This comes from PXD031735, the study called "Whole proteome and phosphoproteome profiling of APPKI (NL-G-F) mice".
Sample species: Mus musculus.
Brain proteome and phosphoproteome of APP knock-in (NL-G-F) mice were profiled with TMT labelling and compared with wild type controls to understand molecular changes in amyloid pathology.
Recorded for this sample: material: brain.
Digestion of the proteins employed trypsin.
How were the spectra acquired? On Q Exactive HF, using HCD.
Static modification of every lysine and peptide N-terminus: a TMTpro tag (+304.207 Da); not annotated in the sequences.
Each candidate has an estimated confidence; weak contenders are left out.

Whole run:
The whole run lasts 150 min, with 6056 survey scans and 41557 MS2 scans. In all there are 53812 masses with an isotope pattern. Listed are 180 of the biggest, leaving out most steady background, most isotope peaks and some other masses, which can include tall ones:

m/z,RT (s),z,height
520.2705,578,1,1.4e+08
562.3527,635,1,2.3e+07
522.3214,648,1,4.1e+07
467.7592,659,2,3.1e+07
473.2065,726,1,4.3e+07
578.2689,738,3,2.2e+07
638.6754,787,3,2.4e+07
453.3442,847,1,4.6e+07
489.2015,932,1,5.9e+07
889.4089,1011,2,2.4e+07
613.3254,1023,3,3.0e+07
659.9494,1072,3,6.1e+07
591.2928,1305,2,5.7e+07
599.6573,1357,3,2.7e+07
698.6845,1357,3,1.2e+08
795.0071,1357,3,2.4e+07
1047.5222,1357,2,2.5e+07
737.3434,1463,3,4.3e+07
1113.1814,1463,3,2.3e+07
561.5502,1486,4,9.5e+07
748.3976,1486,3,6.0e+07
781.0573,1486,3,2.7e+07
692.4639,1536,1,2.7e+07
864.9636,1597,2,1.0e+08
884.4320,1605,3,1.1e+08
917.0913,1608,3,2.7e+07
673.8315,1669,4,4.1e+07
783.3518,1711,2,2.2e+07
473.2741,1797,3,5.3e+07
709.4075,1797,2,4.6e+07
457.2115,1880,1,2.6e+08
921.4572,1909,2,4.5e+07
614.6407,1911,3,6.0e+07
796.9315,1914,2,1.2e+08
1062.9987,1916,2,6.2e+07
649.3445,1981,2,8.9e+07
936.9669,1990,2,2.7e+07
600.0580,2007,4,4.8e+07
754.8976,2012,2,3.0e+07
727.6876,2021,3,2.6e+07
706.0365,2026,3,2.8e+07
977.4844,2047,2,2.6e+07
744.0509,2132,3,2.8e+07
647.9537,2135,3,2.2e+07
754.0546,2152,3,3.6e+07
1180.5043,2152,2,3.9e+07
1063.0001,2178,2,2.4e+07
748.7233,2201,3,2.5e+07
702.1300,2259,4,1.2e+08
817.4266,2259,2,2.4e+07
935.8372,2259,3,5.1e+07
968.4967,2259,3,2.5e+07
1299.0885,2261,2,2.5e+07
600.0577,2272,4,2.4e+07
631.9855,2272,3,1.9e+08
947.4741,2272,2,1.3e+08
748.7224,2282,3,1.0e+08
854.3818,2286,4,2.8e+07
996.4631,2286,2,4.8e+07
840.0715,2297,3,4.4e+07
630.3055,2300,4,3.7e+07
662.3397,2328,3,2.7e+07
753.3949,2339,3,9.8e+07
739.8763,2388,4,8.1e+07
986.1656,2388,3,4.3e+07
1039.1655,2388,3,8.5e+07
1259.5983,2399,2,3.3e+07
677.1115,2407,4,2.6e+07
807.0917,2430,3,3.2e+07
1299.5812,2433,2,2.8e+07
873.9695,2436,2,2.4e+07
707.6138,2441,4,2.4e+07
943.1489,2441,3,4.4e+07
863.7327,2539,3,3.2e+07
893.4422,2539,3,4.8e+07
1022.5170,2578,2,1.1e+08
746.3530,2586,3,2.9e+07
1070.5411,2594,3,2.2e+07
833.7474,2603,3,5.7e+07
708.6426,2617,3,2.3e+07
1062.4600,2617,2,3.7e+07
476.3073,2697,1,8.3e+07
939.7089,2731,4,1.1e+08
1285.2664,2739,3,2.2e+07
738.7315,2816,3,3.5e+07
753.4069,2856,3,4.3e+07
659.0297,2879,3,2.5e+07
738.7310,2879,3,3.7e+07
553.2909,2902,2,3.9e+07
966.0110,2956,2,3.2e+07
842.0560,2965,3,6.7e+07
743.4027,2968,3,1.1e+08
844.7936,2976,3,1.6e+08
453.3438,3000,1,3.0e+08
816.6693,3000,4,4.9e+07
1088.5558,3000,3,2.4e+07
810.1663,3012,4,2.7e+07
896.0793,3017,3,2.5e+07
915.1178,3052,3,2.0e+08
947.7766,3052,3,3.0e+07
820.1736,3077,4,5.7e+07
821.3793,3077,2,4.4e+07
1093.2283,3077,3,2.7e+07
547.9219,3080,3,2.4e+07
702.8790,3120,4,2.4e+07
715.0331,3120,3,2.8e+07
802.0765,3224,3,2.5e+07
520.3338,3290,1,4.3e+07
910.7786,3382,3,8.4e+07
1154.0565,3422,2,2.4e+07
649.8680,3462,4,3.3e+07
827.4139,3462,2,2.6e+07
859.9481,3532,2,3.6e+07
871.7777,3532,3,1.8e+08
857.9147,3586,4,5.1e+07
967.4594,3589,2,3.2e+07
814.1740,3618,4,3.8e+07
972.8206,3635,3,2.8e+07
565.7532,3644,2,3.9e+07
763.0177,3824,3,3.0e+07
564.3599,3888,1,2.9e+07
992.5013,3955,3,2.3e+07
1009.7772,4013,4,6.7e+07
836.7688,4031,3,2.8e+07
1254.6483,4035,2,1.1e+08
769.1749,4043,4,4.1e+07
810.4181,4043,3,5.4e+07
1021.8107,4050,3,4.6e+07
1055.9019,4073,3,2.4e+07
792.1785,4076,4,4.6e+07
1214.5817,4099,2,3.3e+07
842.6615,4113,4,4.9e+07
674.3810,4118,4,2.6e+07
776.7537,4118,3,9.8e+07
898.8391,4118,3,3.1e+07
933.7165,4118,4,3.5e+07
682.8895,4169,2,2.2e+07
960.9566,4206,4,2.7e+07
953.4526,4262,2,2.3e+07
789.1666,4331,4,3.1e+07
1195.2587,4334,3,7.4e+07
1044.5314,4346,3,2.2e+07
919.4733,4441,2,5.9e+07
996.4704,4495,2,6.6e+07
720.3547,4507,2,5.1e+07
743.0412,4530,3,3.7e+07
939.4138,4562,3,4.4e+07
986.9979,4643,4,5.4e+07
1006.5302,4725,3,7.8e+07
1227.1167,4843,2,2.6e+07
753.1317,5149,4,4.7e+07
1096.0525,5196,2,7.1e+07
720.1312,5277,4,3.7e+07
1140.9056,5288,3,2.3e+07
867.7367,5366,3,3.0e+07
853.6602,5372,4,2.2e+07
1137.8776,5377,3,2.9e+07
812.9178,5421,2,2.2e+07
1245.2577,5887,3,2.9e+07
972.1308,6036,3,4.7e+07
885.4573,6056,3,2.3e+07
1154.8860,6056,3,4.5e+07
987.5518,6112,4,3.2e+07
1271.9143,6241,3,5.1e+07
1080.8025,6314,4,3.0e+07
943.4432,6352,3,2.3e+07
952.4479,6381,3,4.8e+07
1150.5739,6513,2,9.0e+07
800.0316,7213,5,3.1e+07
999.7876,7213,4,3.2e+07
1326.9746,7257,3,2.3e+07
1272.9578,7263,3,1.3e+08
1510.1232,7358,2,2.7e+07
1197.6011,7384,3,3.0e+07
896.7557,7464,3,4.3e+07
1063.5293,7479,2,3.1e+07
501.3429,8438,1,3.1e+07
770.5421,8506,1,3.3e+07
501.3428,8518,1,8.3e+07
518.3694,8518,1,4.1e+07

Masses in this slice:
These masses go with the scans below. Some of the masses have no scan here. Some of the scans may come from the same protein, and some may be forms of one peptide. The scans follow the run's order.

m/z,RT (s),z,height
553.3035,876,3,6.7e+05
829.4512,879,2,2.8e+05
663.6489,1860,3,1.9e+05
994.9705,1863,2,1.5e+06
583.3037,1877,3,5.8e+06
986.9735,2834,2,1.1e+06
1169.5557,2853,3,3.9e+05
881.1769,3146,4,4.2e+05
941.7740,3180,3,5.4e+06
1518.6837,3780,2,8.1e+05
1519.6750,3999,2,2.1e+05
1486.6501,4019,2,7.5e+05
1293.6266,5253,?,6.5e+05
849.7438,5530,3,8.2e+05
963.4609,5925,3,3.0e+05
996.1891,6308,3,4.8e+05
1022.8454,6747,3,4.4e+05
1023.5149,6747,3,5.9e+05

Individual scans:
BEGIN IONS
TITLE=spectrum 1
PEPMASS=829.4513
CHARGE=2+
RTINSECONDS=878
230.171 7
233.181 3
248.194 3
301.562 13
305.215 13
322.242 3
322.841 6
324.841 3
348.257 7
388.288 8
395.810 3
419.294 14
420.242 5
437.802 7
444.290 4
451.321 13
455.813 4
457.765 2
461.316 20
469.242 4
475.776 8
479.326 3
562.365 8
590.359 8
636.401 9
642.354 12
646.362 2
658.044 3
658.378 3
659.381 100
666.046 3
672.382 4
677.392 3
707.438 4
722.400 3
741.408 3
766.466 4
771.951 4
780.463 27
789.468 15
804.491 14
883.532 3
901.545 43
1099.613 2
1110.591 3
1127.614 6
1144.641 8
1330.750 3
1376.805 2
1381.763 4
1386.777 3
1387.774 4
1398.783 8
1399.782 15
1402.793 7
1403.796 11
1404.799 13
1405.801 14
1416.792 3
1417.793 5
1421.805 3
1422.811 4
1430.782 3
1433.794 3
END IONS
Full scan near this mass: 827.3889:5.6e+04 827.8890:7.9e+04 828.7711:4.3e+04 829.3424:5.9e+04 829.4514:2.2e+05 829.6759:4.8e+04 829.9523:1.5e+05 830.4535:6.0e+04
Proposed peptides:
1. RES(+79.97)PPAGQK (0.99)
From: Rap1 GTPase-activating protein 1 (Rap1gap, A2ALS5)
Labelled peaks: 305.215 -> intact tag | 451.321 -> y1 | 461.316 -> b1 | 562.365 -> a2 | 590.359 -> b2 | 636.401 -> y3 | 659.381 -> b3-H3PO4 | 707.438 -> y4 | 780.463 -> precursor-H3PO4²⁺ | 804.491 -> y5 | 901.545 -> y6 | 1099.613 -> y8-H3PO4

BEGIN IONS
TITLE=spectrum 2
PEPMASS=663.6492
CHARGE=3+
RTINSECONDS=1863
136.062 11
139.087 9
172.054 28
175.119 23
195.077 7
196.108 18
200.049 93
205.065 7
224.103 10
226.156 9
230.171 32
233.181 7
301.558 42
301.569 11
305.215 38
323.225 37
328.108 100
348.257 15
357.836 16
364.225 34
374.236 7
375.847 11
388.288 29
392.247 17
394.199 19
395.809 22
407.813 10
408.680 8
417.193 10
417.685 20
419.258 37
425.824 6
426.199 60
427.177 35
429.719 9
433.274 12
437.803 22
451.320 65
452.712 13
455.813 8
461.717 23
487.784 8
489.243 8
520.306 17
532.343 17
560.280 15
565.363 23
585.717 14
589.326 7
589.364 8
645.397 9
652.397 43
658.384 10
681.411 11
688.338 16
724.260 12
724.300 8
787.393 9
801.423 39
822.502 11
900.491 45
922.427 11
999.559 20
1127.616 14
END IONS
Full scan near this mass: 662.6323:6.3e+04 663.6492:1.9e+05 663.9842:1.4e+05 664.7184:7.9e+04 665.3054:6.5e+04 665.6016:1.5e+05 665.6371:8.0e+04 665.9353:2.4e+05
Proposed peptides:
1. SQS(+79.97)M(+15.99)DAM(+15.99)GLSNK (0.90)
From: Rap1 GTPase-activating protein 1 (Rap1gap, A2ALS5)
Labelled peaks: 305.215 -> intact tag | 374.236 -> y4-H2O²⁺ | 392.247 -> b1 | 451.320 -> y1 | 520.306 -> b2 | 565.363 -> y2 | 589.326 -> b3-H3PO4 | 652.397 -> y3 | 822.502 -> y5 | 922.427 -> b6-H3PO4

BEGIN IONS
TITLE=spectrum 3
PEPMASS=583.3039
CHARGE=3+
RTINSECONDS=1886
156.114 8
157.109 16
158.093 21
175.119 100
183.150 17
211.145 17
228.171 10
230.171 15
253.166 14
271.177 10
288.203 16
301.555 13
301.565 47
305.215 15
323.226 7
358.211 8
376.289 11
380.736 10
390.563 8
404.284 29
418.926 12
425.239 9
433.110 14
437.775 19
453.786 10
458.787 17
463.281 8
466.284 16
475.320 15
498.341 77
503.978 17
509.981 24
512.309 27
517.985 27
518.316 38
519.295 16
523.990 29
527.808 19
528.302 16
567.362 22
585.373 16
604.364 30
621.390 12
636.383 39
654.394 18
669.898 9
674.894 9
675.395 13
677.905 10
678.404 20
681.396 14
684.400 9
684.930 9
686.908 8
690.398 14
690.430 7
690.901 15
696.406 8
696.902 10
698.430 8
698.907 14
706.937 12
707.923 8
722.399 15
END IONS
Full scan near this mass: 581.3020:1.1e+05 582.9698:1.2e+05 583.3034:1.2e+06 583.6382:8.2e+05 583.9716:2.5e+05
Proposed peptides:
1. VAERRS(+79.97)S(+79.97)PLLR (0.99)
From: Histone deacetylase 5 (Hdac5, Q9Z2V6) (or a close relative)
Labelled peaks: 157.109 -> y1-H2O | 158.093 -> y1-NH3 | 175.119 -> y1 | 271.177 -> y2-NH3 | 288.203 -> y2 | 305.215 -> intact tag | 376.289 -> a1 | 380.736 -> b4²⁺ | 404.284 -> b1 | 458.787 -> b5²⁺ | 475.320 -> b2 | 498.341 -> y4 | 567.362 -> y5-H3PO4 | 604.364 -> b3

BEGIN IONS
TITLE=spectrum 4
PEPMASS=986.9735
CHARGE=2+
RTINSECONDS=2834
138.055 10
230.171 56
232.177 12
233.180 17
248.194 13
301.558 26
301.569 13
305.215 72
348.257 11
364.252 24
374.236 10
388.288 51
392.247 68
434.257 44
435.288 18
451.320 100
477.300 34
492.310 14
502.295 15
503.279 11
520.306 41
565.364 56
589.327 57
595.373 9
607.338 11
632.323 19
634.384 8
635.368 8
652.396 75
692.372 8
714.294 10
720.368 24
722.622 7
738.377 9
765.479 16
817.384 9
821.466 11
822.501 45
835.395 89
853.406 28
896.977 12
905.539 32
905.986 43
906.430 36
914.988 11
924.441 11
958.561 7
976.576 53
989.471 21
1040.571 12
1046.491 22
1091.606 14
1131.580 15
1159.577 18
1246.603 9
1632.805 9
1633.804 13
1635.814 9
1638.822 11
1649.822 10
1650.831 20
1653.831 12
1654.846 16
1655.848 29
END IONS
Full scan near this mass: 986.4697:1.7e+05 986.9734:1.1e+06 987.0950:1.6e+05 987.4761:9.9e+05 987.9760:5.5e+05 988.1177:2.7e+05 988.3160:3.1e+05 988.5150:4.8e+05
Compared with scan 2, the neutral mass is about 15.99 Da lighter. Recurring here: scan 2's b1, b2, y1, y2, y3 and y5.
Proposed peptides:
1. SQS(+79.97)MDAM(+15.99)GLSNK (0.99)
From: Rap1 GTPase-activating protein 1 (Rap1gap, A2ALS5)
Labelled peaks: 305.215 -> intact tag | 364.252 -> a1 | 392.247 -> b1 | 451.320 -> y1 | 492.310 -> a2 | 502.295 -> b2-H2O | 503.279 -> b2-NH3 | 520.306 -> b2 | 565.364 -> y2 | 589.327 -> b3-H3PO4 | 634.384 -> y3-H2O | 635.368 -> y3-NH3 | 652.396 -> y3 | 720.368 -> b4-H3PO4 | 765.479 -> y4 | 822.501 -> y5 | 835.395 -> b5-H3PO4 | 905.539 -> y6-CH4SO | 906.430 -> b6-H3PO4 | 976.576 -> y7-CH4SO | 1040.571 -> y7 | 1091.606 -> y8-CH4SO

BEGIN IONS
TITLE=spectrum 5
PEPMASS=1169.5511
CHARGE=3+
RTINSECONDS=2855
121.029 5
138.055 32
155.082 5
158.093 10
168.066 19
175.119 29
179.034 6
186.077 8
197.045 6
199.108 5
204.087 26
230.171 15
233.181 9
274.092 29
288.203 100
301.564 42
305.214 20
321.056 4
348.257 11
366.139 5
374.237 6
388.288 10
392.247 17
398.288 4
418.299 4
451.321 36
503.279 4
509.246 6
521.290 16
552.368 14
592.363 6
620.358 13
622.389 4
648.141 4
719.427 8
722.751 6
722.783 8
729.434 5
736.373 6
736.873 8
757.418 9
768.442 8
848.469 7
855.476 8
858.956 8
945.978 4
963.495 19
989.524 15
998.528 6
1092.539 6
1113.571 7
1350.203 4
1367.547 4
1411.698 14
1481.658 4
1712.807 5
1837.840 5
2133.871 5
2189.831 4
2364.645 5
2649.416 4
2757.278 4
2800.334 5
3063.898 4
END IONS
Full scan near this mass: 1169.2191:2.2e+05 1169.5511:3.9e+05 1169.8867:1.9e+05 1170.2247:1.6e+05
Proposed peptides:
1. SEVVEDEGPRS(+79.97)PVAEEPGGSGSNSSETK selected as M+1 (0.98)
From: SH3 domain-binding protein 5-like (Sh3bp5l, Q99LH9)
Labelled peaks: 305.214 -> intact tag | 392.247 -> b1 | 451.321 -> y1 | 503.279 -> b2-H2O | 521.290 -> b2 | 552.368 -> y2 | 592.363 -> a3 | 620.358 -> b3 | 719.427 -> b4 | 736.373 -> b11-H3PO4²⁺ | 736.873 -> b11-H3PO4²⁺+i | 768.442 -> y4 | 848.469 -> b5 | 855.476 -> y5 | 963.495 -> b6 | 1092.539 -> b7 | 1113.571 -> y8 | 1411.698 -> y12

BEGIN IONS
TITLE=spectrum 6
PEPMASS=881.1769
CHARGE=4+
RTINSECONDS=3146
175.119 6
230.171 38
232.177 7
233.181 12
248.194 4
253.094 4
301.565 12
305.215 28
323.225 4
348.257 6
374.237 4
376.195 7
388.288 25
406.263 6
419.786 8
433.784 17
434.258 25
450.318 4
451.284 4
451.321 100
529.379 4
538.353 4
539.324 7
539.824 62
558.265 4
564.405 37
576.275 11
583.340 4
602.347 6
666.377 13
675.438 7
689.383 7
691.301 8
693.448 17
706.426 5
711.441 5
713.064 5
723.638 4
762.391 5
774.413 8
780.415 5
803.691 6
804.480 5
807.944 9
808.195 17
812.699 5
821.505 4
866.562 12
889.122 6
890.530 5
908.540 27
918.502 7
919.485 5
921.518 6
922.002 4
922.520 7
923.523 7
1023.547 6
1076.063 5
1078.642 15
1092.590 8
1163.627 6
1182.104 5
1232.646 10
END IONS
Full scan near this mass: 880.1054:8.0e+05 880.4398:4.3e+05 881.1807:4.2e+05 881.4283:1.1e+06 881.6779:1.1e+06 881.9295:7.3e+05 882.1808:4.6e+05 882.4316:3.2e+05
Proposed peptides:
1. EKPNS(+79.97)GGTKSDS(+79.97)AS(+79.97)DSQEIK (0.20)
2. EKPNS(+79.97)GGTKS(+79.97)DSAS(+79.97)DSQEIK (0.20)
3. EKPNS(+79.97)GGT(+79.97)KSDSAS(+79.97)DSQEIK (0.10)
4. EKPNSGGTKS(+79.97)DS(+79.97)AS(+79.97)DSQEIK (0.10)
5. something else (0.40)
From: Glycylpeptide N-tetradecanoyltransferase 2 (Nmt2, O70311), if the peptide is right
Labelled peaks under the best match: 305.215 -> intact tag | 406.263 -> a1 | 433.784 -> b2²⁺ | 434.258 -> b1 | 451.321 -> y1 | 564.405 -> y2 | 675.438 -> y3-H2O | 693.448 -> y3 | 804.480 -> y4-NH3 | 821.505 -> y4 | 866.562 -> b2 | 890.530 -> y5-H2O | 908.540 -> y5 | 1092.590 -> y7-H3PO4 | 1163.627 -> y8-H3PO4

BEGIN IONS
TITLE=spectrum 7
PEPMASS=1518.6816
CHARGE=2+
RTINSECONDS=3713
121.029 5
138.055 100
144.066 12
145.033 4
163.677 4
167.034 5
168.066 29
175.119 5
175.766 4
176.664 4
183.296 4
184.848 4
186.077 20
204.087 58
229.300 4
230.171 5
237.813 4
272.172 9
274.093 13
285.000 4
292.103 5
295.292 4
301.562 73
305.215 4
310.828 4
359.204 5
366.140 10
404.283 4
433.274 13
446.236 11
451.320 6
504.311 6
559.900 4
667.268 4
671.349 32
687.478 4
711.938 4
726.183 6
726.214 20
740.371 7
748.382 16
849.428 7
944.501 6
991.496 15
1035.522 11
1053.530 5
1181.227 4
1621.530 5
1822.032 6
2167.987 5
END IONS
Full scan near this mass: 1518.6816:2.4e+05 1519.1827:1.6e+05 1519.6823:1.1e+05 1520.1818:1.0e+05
Proposed peptides:
1. QAEDTISNASSQLSS(+79.97)PPTS(+79.97)PQSSPR (0.25)
2. QAEDTIS(+79.97)NASSQLSSPPTS(+79.97)PQSSPR (0.15)
3. QAEDTISNAS(+79.97)SQLSSPPTS(+79.97)PQSSPR (0.10)
4. QAEDTISNASS(+79.97)QLSSPPTS(+79.97)PQSSPR (0.10)
5. something else (0.40)
From: Rap guanine nucleotide exchange factor 2 (Rapgef2, Q8CHG7), if the peptide is right
Labelled peaks under the best match: 175.119 -> y1 | 272.172 -> y2 | 305.215 -> intact tag | 359.204 -> y3 | 433.274 -> b1 | 446.236 -> y4 | 504.311 -> b2 | 671.349 -> y6 | 740.371 -> y7-H3PO4 | 748.382 -> b4 | 849.428 -> b5 | 944.501 -> b6-H2O | 1035.522 -> y10-H3PO4

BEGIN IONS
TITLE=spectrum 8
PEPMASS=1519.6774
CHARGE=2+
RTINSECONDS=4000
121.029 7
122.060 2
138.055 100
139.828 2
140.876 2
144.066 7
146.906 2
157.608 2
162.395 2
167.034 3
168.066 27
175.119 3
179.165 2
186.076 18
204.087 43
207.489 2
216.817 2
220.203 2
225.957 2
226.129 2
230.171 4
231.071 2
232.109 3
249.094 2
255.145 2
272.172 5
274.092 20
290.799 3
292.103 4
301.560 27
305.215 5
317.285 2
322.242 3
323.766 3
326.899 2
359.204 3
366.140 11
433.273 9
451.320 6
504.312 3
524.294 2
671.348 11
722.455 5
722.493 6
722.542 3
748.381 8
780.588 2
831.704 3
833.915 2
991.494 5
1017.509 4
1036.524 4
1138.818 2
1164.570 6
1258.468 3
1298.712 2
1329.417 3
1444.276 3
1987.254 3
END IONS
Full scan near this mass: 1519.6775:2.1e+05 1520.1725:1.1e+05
Proposed peptides:
1. QAEDT(+79.97)ISNASSQLSSPPTS(+79.97)PQSSPR selected as M+2 (0.10)
2. QAEDTISNASSQLSS(+79.97)PPTS(+79.97)PQSSPR selected as M+2 (0.10)
3. QAEDT(+79.97)ISNASSQLSS(+79.97)PPTSPQSSPR selected as M+2 (0.05)
4. QAEDTIS(+79.97)NASSQLSSPPTS(+79.97)PQSSPR selected as M+2 (0.05)
5. something else (0.70)
From: Rap guanine nucleotide exchange factor 2 (Rapgef2, Q8CHG7), if the peptide is right
Labelled peaks under the best match: 175.119 -> y1 | 255.145 -> y2-NH3 | 272.172 -> y2 | 305.215 -> intact tag | 359.204 -> y3 | 433.273 -> b1 | 504.312 -> b2 | 671.348 -> y6 | 748.381 -> b4

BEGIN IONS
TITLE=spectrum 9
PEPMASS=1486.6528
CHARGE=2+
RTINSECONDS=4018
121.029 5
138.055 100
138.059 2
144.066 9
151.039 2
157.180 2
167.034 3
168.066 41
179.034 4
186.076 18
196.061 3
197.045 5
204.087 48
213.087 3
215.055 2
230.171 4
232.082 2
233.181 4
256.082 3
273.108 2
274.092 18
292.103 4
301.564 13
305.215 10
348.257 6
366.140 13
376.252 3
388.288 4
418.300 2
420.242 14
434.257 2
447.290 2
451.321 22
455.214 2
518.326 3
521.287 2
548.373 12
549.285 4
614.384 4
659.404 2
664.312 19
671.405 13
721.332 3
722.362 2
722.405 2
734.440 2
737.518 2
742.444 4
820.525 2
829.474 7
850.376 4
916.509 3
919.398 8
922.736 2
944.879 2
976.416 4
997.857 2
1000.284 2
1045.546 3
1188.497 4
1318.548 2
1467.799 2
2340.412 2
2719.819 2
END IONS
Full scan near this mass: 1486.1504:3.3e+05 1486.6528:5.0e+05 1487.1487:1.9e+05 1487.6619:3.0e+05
Proposed peptides:
1. DEDGES(+79.97)GPDEGPDLEESSAGYK selected as M+1 (0.99)
From: Histone deacetylase 5 (Hdac5, Q9Z2V6)
Labelled peaks: 305.215 -> intact tag | 420.242 -> b1 | 451.321 -> y1 | 455.214 -> int(PDLE) | 521.287 -> a2 | 549.285 -> b2 | 614.384 -> y2 | 664.312 -> b3 | 671.405 -> y3 | 721.332 -> b4 | 742.444 -> y4 | 829.474 -> y5 | 850.376 -> b5 | 916.509 -> y6 | 919.398 -> b6-H3PO4 | 976.416 -> b7-H3PO4 | 1045.546 -> y7 | 1188.497 -> b9-H3PO4

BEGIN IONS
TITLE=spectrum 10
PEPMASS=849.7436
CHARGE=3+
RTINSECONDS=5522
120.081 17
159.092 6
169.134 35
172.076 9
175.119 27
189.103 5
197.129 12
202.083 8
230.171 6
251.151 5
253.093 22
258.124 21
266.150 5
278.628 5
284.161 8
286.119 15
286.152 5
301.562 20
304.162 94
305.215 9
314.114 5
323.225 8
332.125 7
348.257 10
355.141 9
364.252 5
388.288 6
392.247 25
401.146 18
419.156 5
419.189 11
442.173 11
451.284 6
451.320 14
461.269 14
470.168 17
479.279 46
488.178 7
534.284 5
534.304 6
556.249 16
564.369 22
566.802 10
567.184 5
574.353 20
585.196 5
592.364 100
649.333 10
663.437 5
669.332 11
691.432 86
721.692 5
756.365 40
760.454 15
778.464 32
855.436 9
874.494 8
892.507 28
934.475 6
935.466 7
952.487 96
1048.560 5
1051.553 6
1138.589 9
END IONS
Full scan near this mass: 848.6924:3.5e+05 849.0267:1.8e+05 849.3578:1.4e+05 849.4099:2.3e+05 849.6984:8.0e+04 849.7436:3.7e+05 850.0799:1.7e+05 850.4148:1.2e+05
Proposed peptides:
1. SSIVSNSS(+79.97)FDSVPVSLHDER selected as M+1 (0.55)
2. SSIVSNS(+79.97)SFDSVPVSLHDER selected as M+1 (0.40)
From: Rap guanine nucleotide exchange factor 2 (Rapgef2, Q8CHG7)
Labelled peaks under the best match: 120.081 -> immonium F | 169.134 -> int(VP-CO) | 175.119 -> y1 | 197.129 -> int(VP) | 202.083 -> int(SN) | 251.151 -> int(LH) | 253.093 -> int(HD) | 266.150 -> int(SVP-H2O) | 278.628 -> y4²⁺ | 284.161 -> int(SVP) | 286.152 -> y2-H2O | 304.162 -> y2 | 305.215 -> intact tag | 364.252 -> a1 | 392.247 -> b1 | 419.189 -> y3 | 451.284 -> a2 | 461.269 -> b2-H2O | 479.279 -> b2 | 534.304 -> int(PVSLH) | 556.249 -> y4 | 564.369 -> a3 | 574.353 -> b3-H2O | 592.364 -> b3 | 649.333 -> int(PVSLHD) | 663.437 -> a4 | 669.332 -> y5 | 691.432 -> b4 | 756.365 -> y6 | 760.454 -> b5-H2O | 778.464 -> b5 | 855.436 -> y7 | 874.494 -> b6-H2O | 892.507 -> b6 | 934.475 -> y8-H2O | 935.466 -> y8-NH3 | 952.487 -> y8 | 1048.560 -> b8-H3PO4 | 1051.553 -> y9 | 1138.589 -> y10

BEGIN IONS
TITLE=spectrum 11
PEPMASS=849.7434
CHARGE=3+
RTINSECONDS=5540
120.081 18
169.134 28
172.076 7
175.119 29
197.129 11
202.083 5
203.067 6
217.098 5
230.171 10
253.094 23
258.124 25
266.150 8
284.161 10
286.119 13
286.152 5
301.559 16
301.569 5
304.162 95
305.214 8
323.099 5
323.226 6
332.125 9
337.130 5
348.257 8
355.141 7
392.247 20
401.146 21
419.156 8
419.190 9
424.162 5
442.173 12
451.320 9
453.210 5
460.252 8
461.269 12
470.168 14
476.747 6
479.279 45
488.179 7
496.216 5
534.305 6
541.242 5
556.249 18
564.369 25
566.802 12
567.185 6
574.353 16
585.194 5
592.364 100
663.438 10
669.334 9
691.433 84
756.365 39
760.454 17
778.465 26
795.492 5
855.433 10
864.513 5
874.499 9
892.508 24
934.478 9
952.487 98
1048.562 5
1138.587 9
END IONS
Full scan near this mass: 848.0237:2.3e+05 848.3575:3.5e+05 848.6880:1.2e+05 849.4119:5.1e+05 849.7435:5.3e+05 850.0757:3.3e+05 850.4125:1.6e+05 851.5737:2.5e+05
Proposed peptides:
1. SSIVSNSS(+79.97)FDSVPVSLHDER selected as M+1 (0.55)
2. SSIVSNS(+79.97)SFDSVPVSLHDER selected as M+1 (0.40)
From: Rap guanine nucleotide exchange factor 2 (Rapgef2, Q8CHG7)
Labelled peaks under the best match: 120.081 -> immonium F | 169.134 -> int(VP-CO) | 175.119 -> y1 | 197.129 -> int(VP) | 202.083 -> int(SN) | 203.067 -> int(DS) | 253.094 -> int(HD) | 266.150 -> int(SVP-H2O) | 284.161 -> int(SVP) | 286.152 -> y2-H2O | 304.162 -> y2 | 305.214 -> intact tag | 392.247 -> b1 | 419.190 -> y3 | 453.210 -> int(SLHD) | 461.269 -> b2-H2O | 476.747 -> y8²⁺ | 479.279 -> b2 | 534.305 -> int(PVSLH) | 556.249 -> y4 | 564.369 -> a3 | 574.353 -> b3-H2O | 592.364 -> b3 | 663.438 -> a4 | 669.334 -> y5 | 691.433 -> b4 | 756.365 -> y6 | 760.454 -> b5-H2O | 778.465 -> b5 | 855.433 -> y7 | 864.513 -> a6 | 874.499 -> b6-H2O | 892.508 -> b6 | 934.478 -> y8-H2O | 952.487 -> y8 | 1048.562 -> b8-H3PO4 | 1138.587 -> y10

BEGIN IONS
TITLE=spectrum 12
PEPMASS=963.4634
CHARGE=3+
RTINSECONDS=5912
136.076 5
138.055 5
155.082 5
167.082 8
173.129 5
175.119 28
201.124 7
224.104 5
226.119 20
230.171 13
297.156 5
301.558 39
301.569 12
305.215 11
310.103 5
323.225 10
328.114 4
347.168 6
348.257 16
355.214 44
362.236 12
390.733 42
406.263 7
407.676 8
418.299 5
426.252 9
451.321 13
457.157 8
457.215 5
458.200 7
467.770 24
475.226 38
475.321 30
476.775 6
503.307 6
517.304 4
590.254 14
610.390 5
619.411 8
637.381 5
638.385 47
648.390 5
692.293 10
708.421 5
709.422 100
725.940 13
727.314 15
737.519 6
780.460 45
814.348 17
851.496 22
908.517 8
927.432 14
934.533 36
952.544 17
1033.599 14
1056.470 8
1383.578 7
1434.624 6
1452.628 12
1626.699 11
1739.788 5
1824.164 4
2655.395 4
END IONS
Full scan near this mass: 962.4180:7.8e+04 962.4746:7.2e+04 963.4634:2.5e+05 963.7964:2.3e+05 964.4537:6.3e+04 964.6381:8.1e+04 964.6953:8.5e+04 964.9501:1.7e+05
Proposed peptides:
1. GLYAAATVISS(+79.97)PSTEELSHDQGDR (0.40)
2. GLYAAATVISSPS(+79.97)TEELSHDQGDR (0.25)
3. GLYAAATVISSPST(+79.97)EELSHDQGDR (0.20)
4. GLYAAATVIS(+79.97)SPSTEELSHDQGDR (0.15)
From: Rap guanine nucleotide exchange factor 2 (Rapgef2, Q8CHG7)
Labelled peaks under the best match: 136.076 -> immonium Y | 173.129 -> int(TV-CO) | 175.119 -> y1 | 201.124 -> int(TV) | 305.215 -> intact tag | 347.168 -> y3 | 362.236 -> b1 | 407.676 -> y7²⁺ | 457.215 -> y4-H2O | 458.200 -> y4-NH3 | 475.226 -> y4 | 475.321 -> b2 | 590.254 -> y5 | 610.390 -> a3 | 638.385 -> b3 | 709.422 -> b4 | 727.314 -> y6 | 780.460 -> b5 | 814.348 -> y7 | 851.496 -> b6 | 927.432 -> y8 | 934.533 -> b7-H2O | 952.544 -> b7 | 1033.599 -> b8-H2O | 1056.470 -> y9 | 1452.628 -> y13-H2O | 1626.699 -> y15-H3PO4 | 1739.788 -> y16-H3PO4

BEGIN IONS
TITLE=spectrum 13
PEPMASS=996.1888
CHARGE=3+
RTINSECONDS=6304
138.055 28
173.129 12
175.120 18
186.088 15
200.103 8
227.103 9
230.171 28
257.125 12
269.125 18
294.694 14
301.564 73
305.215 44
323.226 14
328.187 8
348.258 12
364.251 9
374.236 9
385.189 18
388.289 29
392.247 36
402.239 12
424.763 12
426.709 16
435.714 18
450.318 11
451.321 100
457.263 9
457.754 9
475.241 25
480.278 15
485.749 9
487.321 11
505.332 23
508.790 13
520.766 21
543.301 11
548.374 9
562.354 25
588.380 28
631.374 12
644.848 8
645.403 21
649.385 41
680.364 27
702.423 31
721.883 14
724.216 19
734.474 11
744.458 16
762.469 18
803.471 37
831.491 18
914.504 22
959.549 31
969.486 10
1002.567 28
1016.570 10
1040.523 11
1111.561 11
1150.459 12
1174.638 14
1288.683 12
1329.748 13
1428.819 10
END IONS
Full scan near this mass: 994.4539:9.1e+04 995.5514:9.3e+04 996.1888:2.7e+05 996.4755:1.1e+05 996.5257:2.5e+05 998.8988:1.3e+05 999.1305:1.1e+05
Proposed peptides:
1. SLGSLS(+79.97)QGSANATVLDVAQTGGHK (0.95)
From: Rap guanine nucleotide exchange factor 2 (Rapgef2, Q8CHG7)
Labelled peaks: 186.088 -> int(QG) | 200.103 -> int(AQ) | 257.125 -> int(ANA) | 294.694 -> y2²⁺ | 305.215 -> intact tag | 328.187 -> int(VLD) | 364.251 -> a1 | 392.247 -> b1 | 402.239 -> y5²⁺ | 451.321 -> y1 | 457.263 -> y6-H2O²⁺ | 457.754 -> y6-NH3²⁺ | 487.321 -> b2-H2O | 505.332 -> b2 | 562.354 -> b3 | 588.380 -> y2 | 631.374 -> b4-H2O | 645.403 -> y3 | 649.385 -> b4 | 702.423 -> y4 | 734.474 -> a5 | 744.458 -> b5-H2O | 762.469 -> b5 | 803.471 -> y5 | 831.491 -> b6-H3PO4 | 914.504 -> y6-NH3 | 959.549 -> b7-H3PO4 | 1002.567 -> y7 | 1016.570 -> b8-H3PO4 | 1174.638 -> b10-H3PO4 | 1288.683 -> b11-H3PO4 | 1329.748 -> y10 | 1428.819 -> y11

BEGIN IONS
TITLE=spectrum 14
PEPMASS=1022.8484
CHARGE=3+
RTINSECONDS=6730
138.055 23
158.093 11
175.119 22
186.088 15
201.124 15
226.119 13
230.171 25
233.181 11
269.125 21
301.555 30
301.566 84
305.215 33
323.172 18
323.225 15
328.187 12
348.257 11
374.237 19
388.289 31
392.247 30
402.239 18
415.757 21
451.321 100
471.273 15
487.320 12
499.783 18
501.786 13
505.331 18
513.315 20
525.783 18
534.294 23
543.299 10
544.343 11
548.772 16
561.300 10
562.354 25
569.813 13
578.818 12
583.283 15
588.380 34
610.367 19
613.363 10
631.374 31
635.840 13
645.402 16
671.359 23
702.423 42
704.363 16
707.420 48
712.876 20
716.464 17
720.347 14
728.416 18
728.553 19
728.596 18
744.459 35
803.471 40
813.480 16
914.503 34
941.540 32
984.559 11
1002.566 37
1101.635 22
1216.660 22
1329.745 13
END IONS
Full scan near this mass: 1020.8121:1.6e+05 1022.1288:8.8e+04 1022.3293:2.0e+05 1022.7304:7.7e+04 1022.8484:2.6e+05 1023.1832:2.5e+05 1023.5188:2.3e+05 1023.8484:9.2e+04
Against scan 13, the neutral mass is about 79.98 Da heavier. Shared peaks include that scan's y1, y2, y3, y4, y5, y5²⁺, y7 and y10.
Proposed peptides:
1. SLGS(+79.97)LS(+79.97)QGSANATVLDVAQTGGHK (0.55)
2. SLGS(+79.97)LSQGS(+79.97)ANATVLDVAQTGGHK (0.35)
3. SLGSLS(+79.97)QGS(+79.97)ANATVLDVAQTGGHK (0.05)
From: Rap guanine nucleotide exchange factor 2 (Rapgef2, Q8CHG7)
Labelled peaks under the best match: 305.215 -> intact tag | 328.187 -> int(VLD) | 392.247 -> b1 | 402.239 -> y5²⁺ | 451.321 -> y1 | 487.320 -> b2-H2O | 501.786 -> y7²⁺ | 505.331 -> b2 | 544.343 -> b3-H2O | 562.354 -> b3 | 588.380 -> y2 | 631.374 -> b4-H3PO4 | 645.402 -> y3 | 702.423 -> y4 | 744.459 -> b5-H3PO4 | 803.471 -> y5 | 914.503 -> y6-NH3 | 984.559 -> y7-H2O | 1002.566 -> y7 | 1101.635 -> y8 | 1216.660 -> y9 | 1329.745 -> y10

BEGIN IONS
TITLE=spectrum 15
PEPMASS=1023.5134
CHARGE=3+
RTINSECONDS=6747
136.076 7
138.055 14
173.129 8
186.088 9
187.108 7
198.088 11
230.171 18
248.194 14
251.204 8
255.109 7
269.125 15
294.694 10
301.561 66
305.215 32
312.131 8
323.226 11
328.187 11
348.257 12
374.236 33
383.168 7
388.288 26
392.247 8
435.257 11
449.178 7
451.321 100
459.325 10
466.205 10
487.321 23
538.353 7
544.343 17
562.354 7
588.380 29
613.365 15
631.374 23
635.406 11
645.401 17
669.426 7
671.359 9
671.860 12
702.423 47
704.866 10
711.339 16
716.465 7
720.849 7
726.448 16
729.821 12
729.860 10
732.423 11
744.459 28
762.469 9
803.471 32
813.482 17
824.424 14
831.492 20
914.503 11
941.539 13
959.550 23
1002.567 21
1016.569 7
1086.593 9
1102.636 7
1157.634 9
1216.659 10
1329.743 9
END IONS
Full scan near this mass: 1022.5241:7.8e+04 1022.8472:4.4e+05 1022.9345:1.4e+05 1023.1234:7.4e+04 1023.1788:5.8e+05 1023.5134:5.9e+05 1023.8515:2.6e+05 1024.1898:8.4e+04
Proposed peptides:
1. S(+79.97)LGSLSQGS(+79.97)ANATVLDVAQTGGHK selected as M+2 (0.45)
2. S(+79.97)LGSLSQGSANAT(+79.97)VLDVAQTGGHK selected as M+2 (0.20)
3. SLGSLS(+79.97)QGS(+79.97)ANATVLDVAQTGGHK selected as M+2 (0.15)
4. SLGSLS(+79.97)QGSANAT(+79.97)VLDVAQTGGHK selected as M+2 (0.10)
From: Rap guanine nucleotide exchange factor 2 (Rapgef2, Q8CHG7)
Labelled peaks under the best match: 186.088 -> int(QG) | 294.694 -> y2²⁺ | 305.215 -> intact tag | 328.187 -> int(VLD) | 451.321 -> y1 | 487.321 -> b2-H3PO4 | 544.343 -> b3-H3PO4 | 588.380 -> y2 | 631.374 -> b4-H3PO4 | 645.401 -> y3 | 702.423 -> y4 | 711.339 -> b4-H2O | 744.459 -> b5-H3PO4 | 803.471 -> y5 | 824.424 -> b5-H2O | 831.492 -> b6-H3PO4 | 914.503 -> y6-NH3 | 959.550 -> b7-H3PO4 | 1002.567 -> y7 | 1016.569 -> b8-H3PO4 | 1216.659 -> y9 | 1329.743 -> y10

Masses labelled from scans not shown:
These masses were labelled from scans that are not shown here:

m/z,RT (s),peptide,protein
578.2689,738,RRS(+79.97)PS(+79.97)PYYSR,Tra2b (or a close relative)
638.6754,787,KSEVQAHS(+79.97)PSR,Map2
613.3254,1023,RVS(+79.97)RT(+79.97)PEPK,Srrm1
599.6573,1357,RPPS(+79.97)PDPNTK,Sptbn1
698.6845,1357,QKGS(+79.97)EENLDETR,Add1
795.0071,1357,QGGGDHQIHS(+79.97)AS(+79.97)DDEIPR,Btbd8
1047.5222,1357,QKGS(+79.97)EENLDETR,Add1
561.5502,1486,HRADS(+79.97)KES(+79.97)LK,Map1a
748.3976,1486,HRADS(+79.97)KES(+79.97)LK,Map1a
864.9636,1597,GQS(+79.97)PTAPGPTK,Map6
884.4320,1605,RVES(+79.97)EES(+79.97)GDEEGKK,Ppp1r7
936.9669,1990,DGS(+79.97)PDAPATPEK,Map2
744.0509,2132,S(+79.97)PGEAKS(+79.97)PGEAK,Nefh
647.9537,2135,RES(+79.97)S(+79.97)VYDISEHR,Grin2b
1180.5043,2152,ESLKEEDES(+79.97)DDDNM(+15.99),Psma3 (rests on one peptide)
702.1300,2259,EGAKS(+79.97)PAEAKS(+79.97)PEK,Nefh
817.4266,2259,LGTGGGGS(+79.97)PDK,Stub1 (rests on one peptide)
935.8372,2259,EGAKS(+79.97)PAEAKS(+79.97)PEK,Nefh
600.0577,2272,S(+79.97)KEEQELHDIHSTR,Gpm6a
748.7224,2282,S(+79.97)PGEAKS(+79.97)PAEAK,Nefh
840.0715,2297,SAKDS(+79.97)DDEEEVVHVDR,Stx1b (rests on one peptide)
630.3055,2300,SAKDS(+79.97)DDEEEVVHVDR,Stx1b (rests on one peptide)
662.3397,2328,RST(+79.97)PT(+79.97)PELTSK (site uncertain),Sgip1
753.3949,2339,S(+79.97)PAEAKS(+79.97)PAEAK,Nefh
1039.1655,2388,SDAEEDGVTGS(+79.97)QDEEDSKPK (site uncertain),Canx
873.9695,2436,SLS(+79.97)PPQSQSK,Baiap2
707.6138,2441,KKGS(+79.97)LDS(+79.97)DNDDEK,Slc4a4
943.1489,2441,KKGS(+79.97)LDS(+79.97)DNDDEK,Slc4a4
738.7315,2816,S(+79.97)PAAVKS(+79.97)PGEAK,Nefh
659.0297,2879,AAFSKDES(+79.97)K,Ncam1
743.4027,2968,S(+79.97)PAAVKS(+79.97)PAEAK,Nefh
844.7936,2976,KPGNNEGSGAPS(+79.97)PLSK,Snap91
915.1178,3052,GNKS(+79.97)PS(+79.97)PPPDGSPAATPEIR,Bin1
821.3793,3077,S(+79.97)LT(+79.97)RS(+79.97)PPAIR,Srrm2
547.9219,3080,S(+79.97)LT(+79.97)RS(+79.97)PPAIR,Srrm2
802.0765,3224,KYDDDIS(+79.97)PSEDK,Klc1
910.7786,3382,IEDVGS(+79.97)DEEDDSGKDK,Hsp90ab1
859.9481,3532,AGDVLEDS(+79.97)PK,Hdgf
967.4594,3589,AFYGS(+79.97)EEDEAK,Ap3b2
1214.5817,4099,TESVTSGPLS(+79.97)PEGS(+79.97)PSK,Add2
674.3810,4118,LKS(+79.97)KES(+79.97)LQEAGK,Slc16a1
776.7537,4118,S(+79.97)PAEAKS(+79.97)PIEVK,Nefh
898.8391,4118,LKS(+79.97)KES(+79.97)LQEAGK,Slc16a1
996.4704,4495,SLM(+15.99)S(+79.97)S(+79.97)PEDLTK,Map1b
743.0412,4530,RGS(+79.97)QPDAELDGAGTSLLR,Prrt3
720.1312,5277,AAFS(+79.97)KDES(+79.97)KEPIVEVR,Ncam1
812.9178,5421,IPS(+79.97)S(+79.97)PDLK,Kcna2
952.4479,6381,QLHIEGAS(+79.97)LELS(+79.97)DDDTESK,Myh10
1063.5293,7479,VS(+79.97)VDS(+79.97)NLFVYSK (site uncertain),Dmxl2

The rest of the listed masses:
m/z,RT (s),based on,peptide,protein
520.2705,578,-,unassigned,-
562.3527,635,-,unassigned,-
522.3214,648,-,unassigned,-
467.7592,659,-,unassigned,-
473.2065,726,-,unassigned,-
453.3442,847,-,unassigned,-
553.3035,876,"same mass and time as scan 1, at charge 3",RES(+79.97)PPAGQK,Rap1gap
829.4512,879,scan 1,RES(+79.97)PPAGQK,Rap1gap
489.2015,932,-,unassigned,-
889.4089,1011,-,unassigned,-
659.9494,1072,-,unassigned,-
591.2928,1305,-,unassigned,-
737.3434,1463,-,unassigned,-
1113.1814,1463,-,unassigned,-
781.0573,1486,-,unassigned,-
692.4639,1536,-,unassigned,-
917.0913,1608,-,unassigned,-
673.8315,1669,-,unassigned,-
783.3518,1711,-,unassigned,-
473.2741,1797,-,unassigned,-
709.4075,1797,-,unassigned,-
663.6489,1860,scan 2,SQS(+79.97)M(+15.99)DAM(+15.99)GLSNK,Rap1gap
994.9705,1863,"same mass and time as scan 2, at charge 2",SQS(+79.97)M(+15.99)DAM(+15.99)GLSNK,Rap1gap
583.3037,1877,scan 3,VAERRS(+79.97)S(+79.97)PLLR,Hdac5 (or a close relative)
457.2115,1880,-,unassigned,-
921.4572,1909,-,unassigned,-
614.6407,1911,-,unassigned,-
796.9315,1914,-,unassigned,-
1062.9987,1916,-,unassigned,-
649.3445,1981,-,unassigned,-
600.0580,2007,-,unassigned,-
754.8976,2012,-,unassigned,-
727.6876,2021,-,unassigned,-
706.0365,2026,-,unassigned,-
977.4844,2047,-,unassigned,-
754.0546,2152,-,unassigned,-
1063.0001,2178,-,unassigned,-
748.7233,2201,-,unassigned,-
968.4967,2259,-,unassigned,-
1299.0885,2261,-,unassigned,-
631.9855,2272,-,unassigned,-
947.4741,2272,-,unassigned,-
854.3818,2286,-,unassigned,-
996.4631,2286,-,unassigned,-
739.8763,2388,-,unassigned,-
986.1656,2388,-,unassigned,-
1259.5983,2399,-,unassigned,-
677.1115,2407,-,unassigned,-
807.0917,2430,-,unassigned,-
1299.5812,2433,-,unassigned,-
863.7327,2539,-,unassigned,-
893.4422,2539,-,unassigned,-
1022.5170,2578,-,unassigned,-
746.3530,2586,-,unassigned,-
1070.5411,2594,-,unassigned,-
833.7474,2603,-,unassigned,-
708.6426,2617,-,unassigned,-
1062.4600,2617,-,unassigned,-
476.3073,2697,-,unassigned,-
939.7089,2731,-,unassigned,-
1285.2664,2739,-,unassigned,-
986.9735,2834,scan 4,SQS(+79.97)MDAM(+15.99)GLSNK,Rap1gap
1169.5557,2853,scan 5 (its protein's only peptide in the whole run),SEVVEDEGPRS(+79.97)PVAEEPGGSGSNSSETK selected as M+1,Sh3bp5l (rests on one peptide)
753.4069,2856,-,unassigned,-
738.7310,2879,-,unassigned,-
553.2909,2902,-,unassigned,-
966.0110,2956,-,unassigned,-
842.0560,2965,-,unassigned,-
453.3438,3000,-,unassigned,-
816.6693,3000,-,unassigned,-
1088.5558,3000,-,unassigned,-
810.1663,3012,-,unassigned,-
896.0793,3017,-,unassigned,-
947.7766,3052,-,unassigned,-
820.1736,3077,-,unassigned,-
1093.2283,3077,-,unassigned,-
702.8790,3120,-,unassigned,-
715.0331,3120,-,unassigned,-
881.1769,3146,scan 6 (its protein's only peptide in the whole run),EKPNS(+79.97)GGTKSDS(+79.97)AS(+79.97)DSQEIK (only a guess),"Nmt2, if the peptide is right (rests on one peptide)"
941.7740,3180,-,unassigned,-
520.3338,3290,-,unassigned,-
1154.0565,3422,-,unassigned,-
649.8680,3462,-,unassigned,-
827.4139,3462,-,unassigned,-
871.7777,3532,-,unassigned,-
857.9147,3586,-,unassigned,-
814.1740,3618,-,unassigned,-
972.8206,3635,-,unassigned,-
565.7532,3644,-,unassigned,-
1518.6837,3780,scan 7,QAEDTISNASSQLSS(+79.97)PPTS(+79.97)PQSSPR (only a guess),"Rapgef2, if the peptide is right"
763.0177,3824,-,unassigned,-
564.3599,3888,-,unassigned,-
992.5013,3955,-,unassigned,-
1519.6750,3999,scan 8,QAEDT(+79.97)ISNASSQLSSPPTS(+79.97)PQSSPR selected as M+2 (only a guess),"Rapgef2, if the peptide is right"
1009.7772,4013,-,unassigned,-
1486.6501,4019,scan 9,DEDGES(+79.97)GPDEGPDLEESSAGYK selected as M+1,Hdac5
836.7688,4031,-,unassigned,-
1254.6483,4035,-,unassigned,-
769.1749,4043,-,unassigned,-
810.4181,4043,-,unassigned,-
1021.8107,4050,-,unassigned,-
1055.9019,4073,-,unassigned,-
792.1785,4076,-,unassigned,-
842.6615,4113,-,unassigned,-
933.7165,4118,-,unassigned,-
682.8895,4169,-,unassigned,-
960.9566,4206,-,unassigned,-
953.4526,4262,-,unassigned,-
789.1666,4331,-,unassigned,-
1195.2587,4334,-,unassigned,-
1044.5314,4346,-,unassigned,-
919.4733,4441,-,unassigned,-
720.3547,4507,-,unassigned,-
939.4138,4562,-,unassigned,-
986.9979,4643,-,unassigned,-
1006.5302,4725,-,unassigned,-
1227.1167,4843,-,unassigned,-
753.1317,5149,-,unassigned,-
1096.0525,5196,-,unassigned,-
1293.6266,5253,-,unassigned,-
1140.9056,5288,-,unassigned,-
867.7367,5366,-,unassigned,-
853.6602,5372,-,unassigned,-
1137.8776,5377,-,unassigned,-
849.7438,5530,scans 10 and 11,SSIVSNSS(+79.97)FDSVPVSLHDER selected as M+1 (site uncertain),Rapgef2
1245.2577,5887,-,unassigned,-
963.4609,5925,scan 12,GLYAAATVISS(+79.97)PSTEELSHDQGDR (site uncertain),Rapgef2
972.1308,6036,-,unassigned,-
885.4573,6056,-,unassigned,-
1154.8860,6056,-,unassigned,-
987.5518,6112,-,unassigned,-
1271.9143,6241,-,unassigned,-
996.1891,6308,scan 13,SLGSLS(+79.97)QGSANATVLDVAQTGGHK,Rapgef2
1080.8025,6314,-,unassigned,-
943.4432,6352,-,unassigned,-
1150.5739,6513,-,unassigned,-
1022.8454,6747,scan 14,SLGS(+79.97)LS(+79.97)QGSANATVLDVAQTGGHK (site uncertain),Rapgef2
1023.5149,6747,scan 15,S(+79.97)LGSLSQGS(+79.97)ANATVLDVAQTGGHK selected as M+2 (site uncertain),Rapgef2
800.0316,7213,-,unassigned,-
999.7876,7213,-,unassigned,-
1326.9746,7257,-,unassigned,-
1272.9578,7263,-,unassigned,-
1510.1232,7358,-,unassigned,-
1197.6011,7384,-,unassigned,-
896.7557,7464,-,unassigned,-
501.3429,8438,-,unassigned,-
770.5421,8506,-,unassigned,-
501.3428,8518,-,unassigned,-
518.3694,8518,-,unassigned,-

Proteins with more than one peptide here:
- Scans 1, 2 and 4: 2 peptides of Rap1 GTPase-activating protein 1 (Rap1gap, A2ALS5). These scans cover residues 439-450 and 513-521 of its 663 residues.
- Scans 3 and 9: 2 peptides of Histone deacetylase 5 (Hdac5, Q9Z2V6). These scans cover residues 264-274 and 595-616 of its 1113 residues. 1 of the peptides could also come from a close relative.
- Scans 10, 11, 12, 13, 14 and 15: 3 peptides of Rap guanine nucleotide exchange factor 2 (Rapgef2, Q8CHG7). These scans cover residues 930-953, 1151-1170 and 1212-1235 of its 1496 residues. Scans 7 and 8 may belong here too.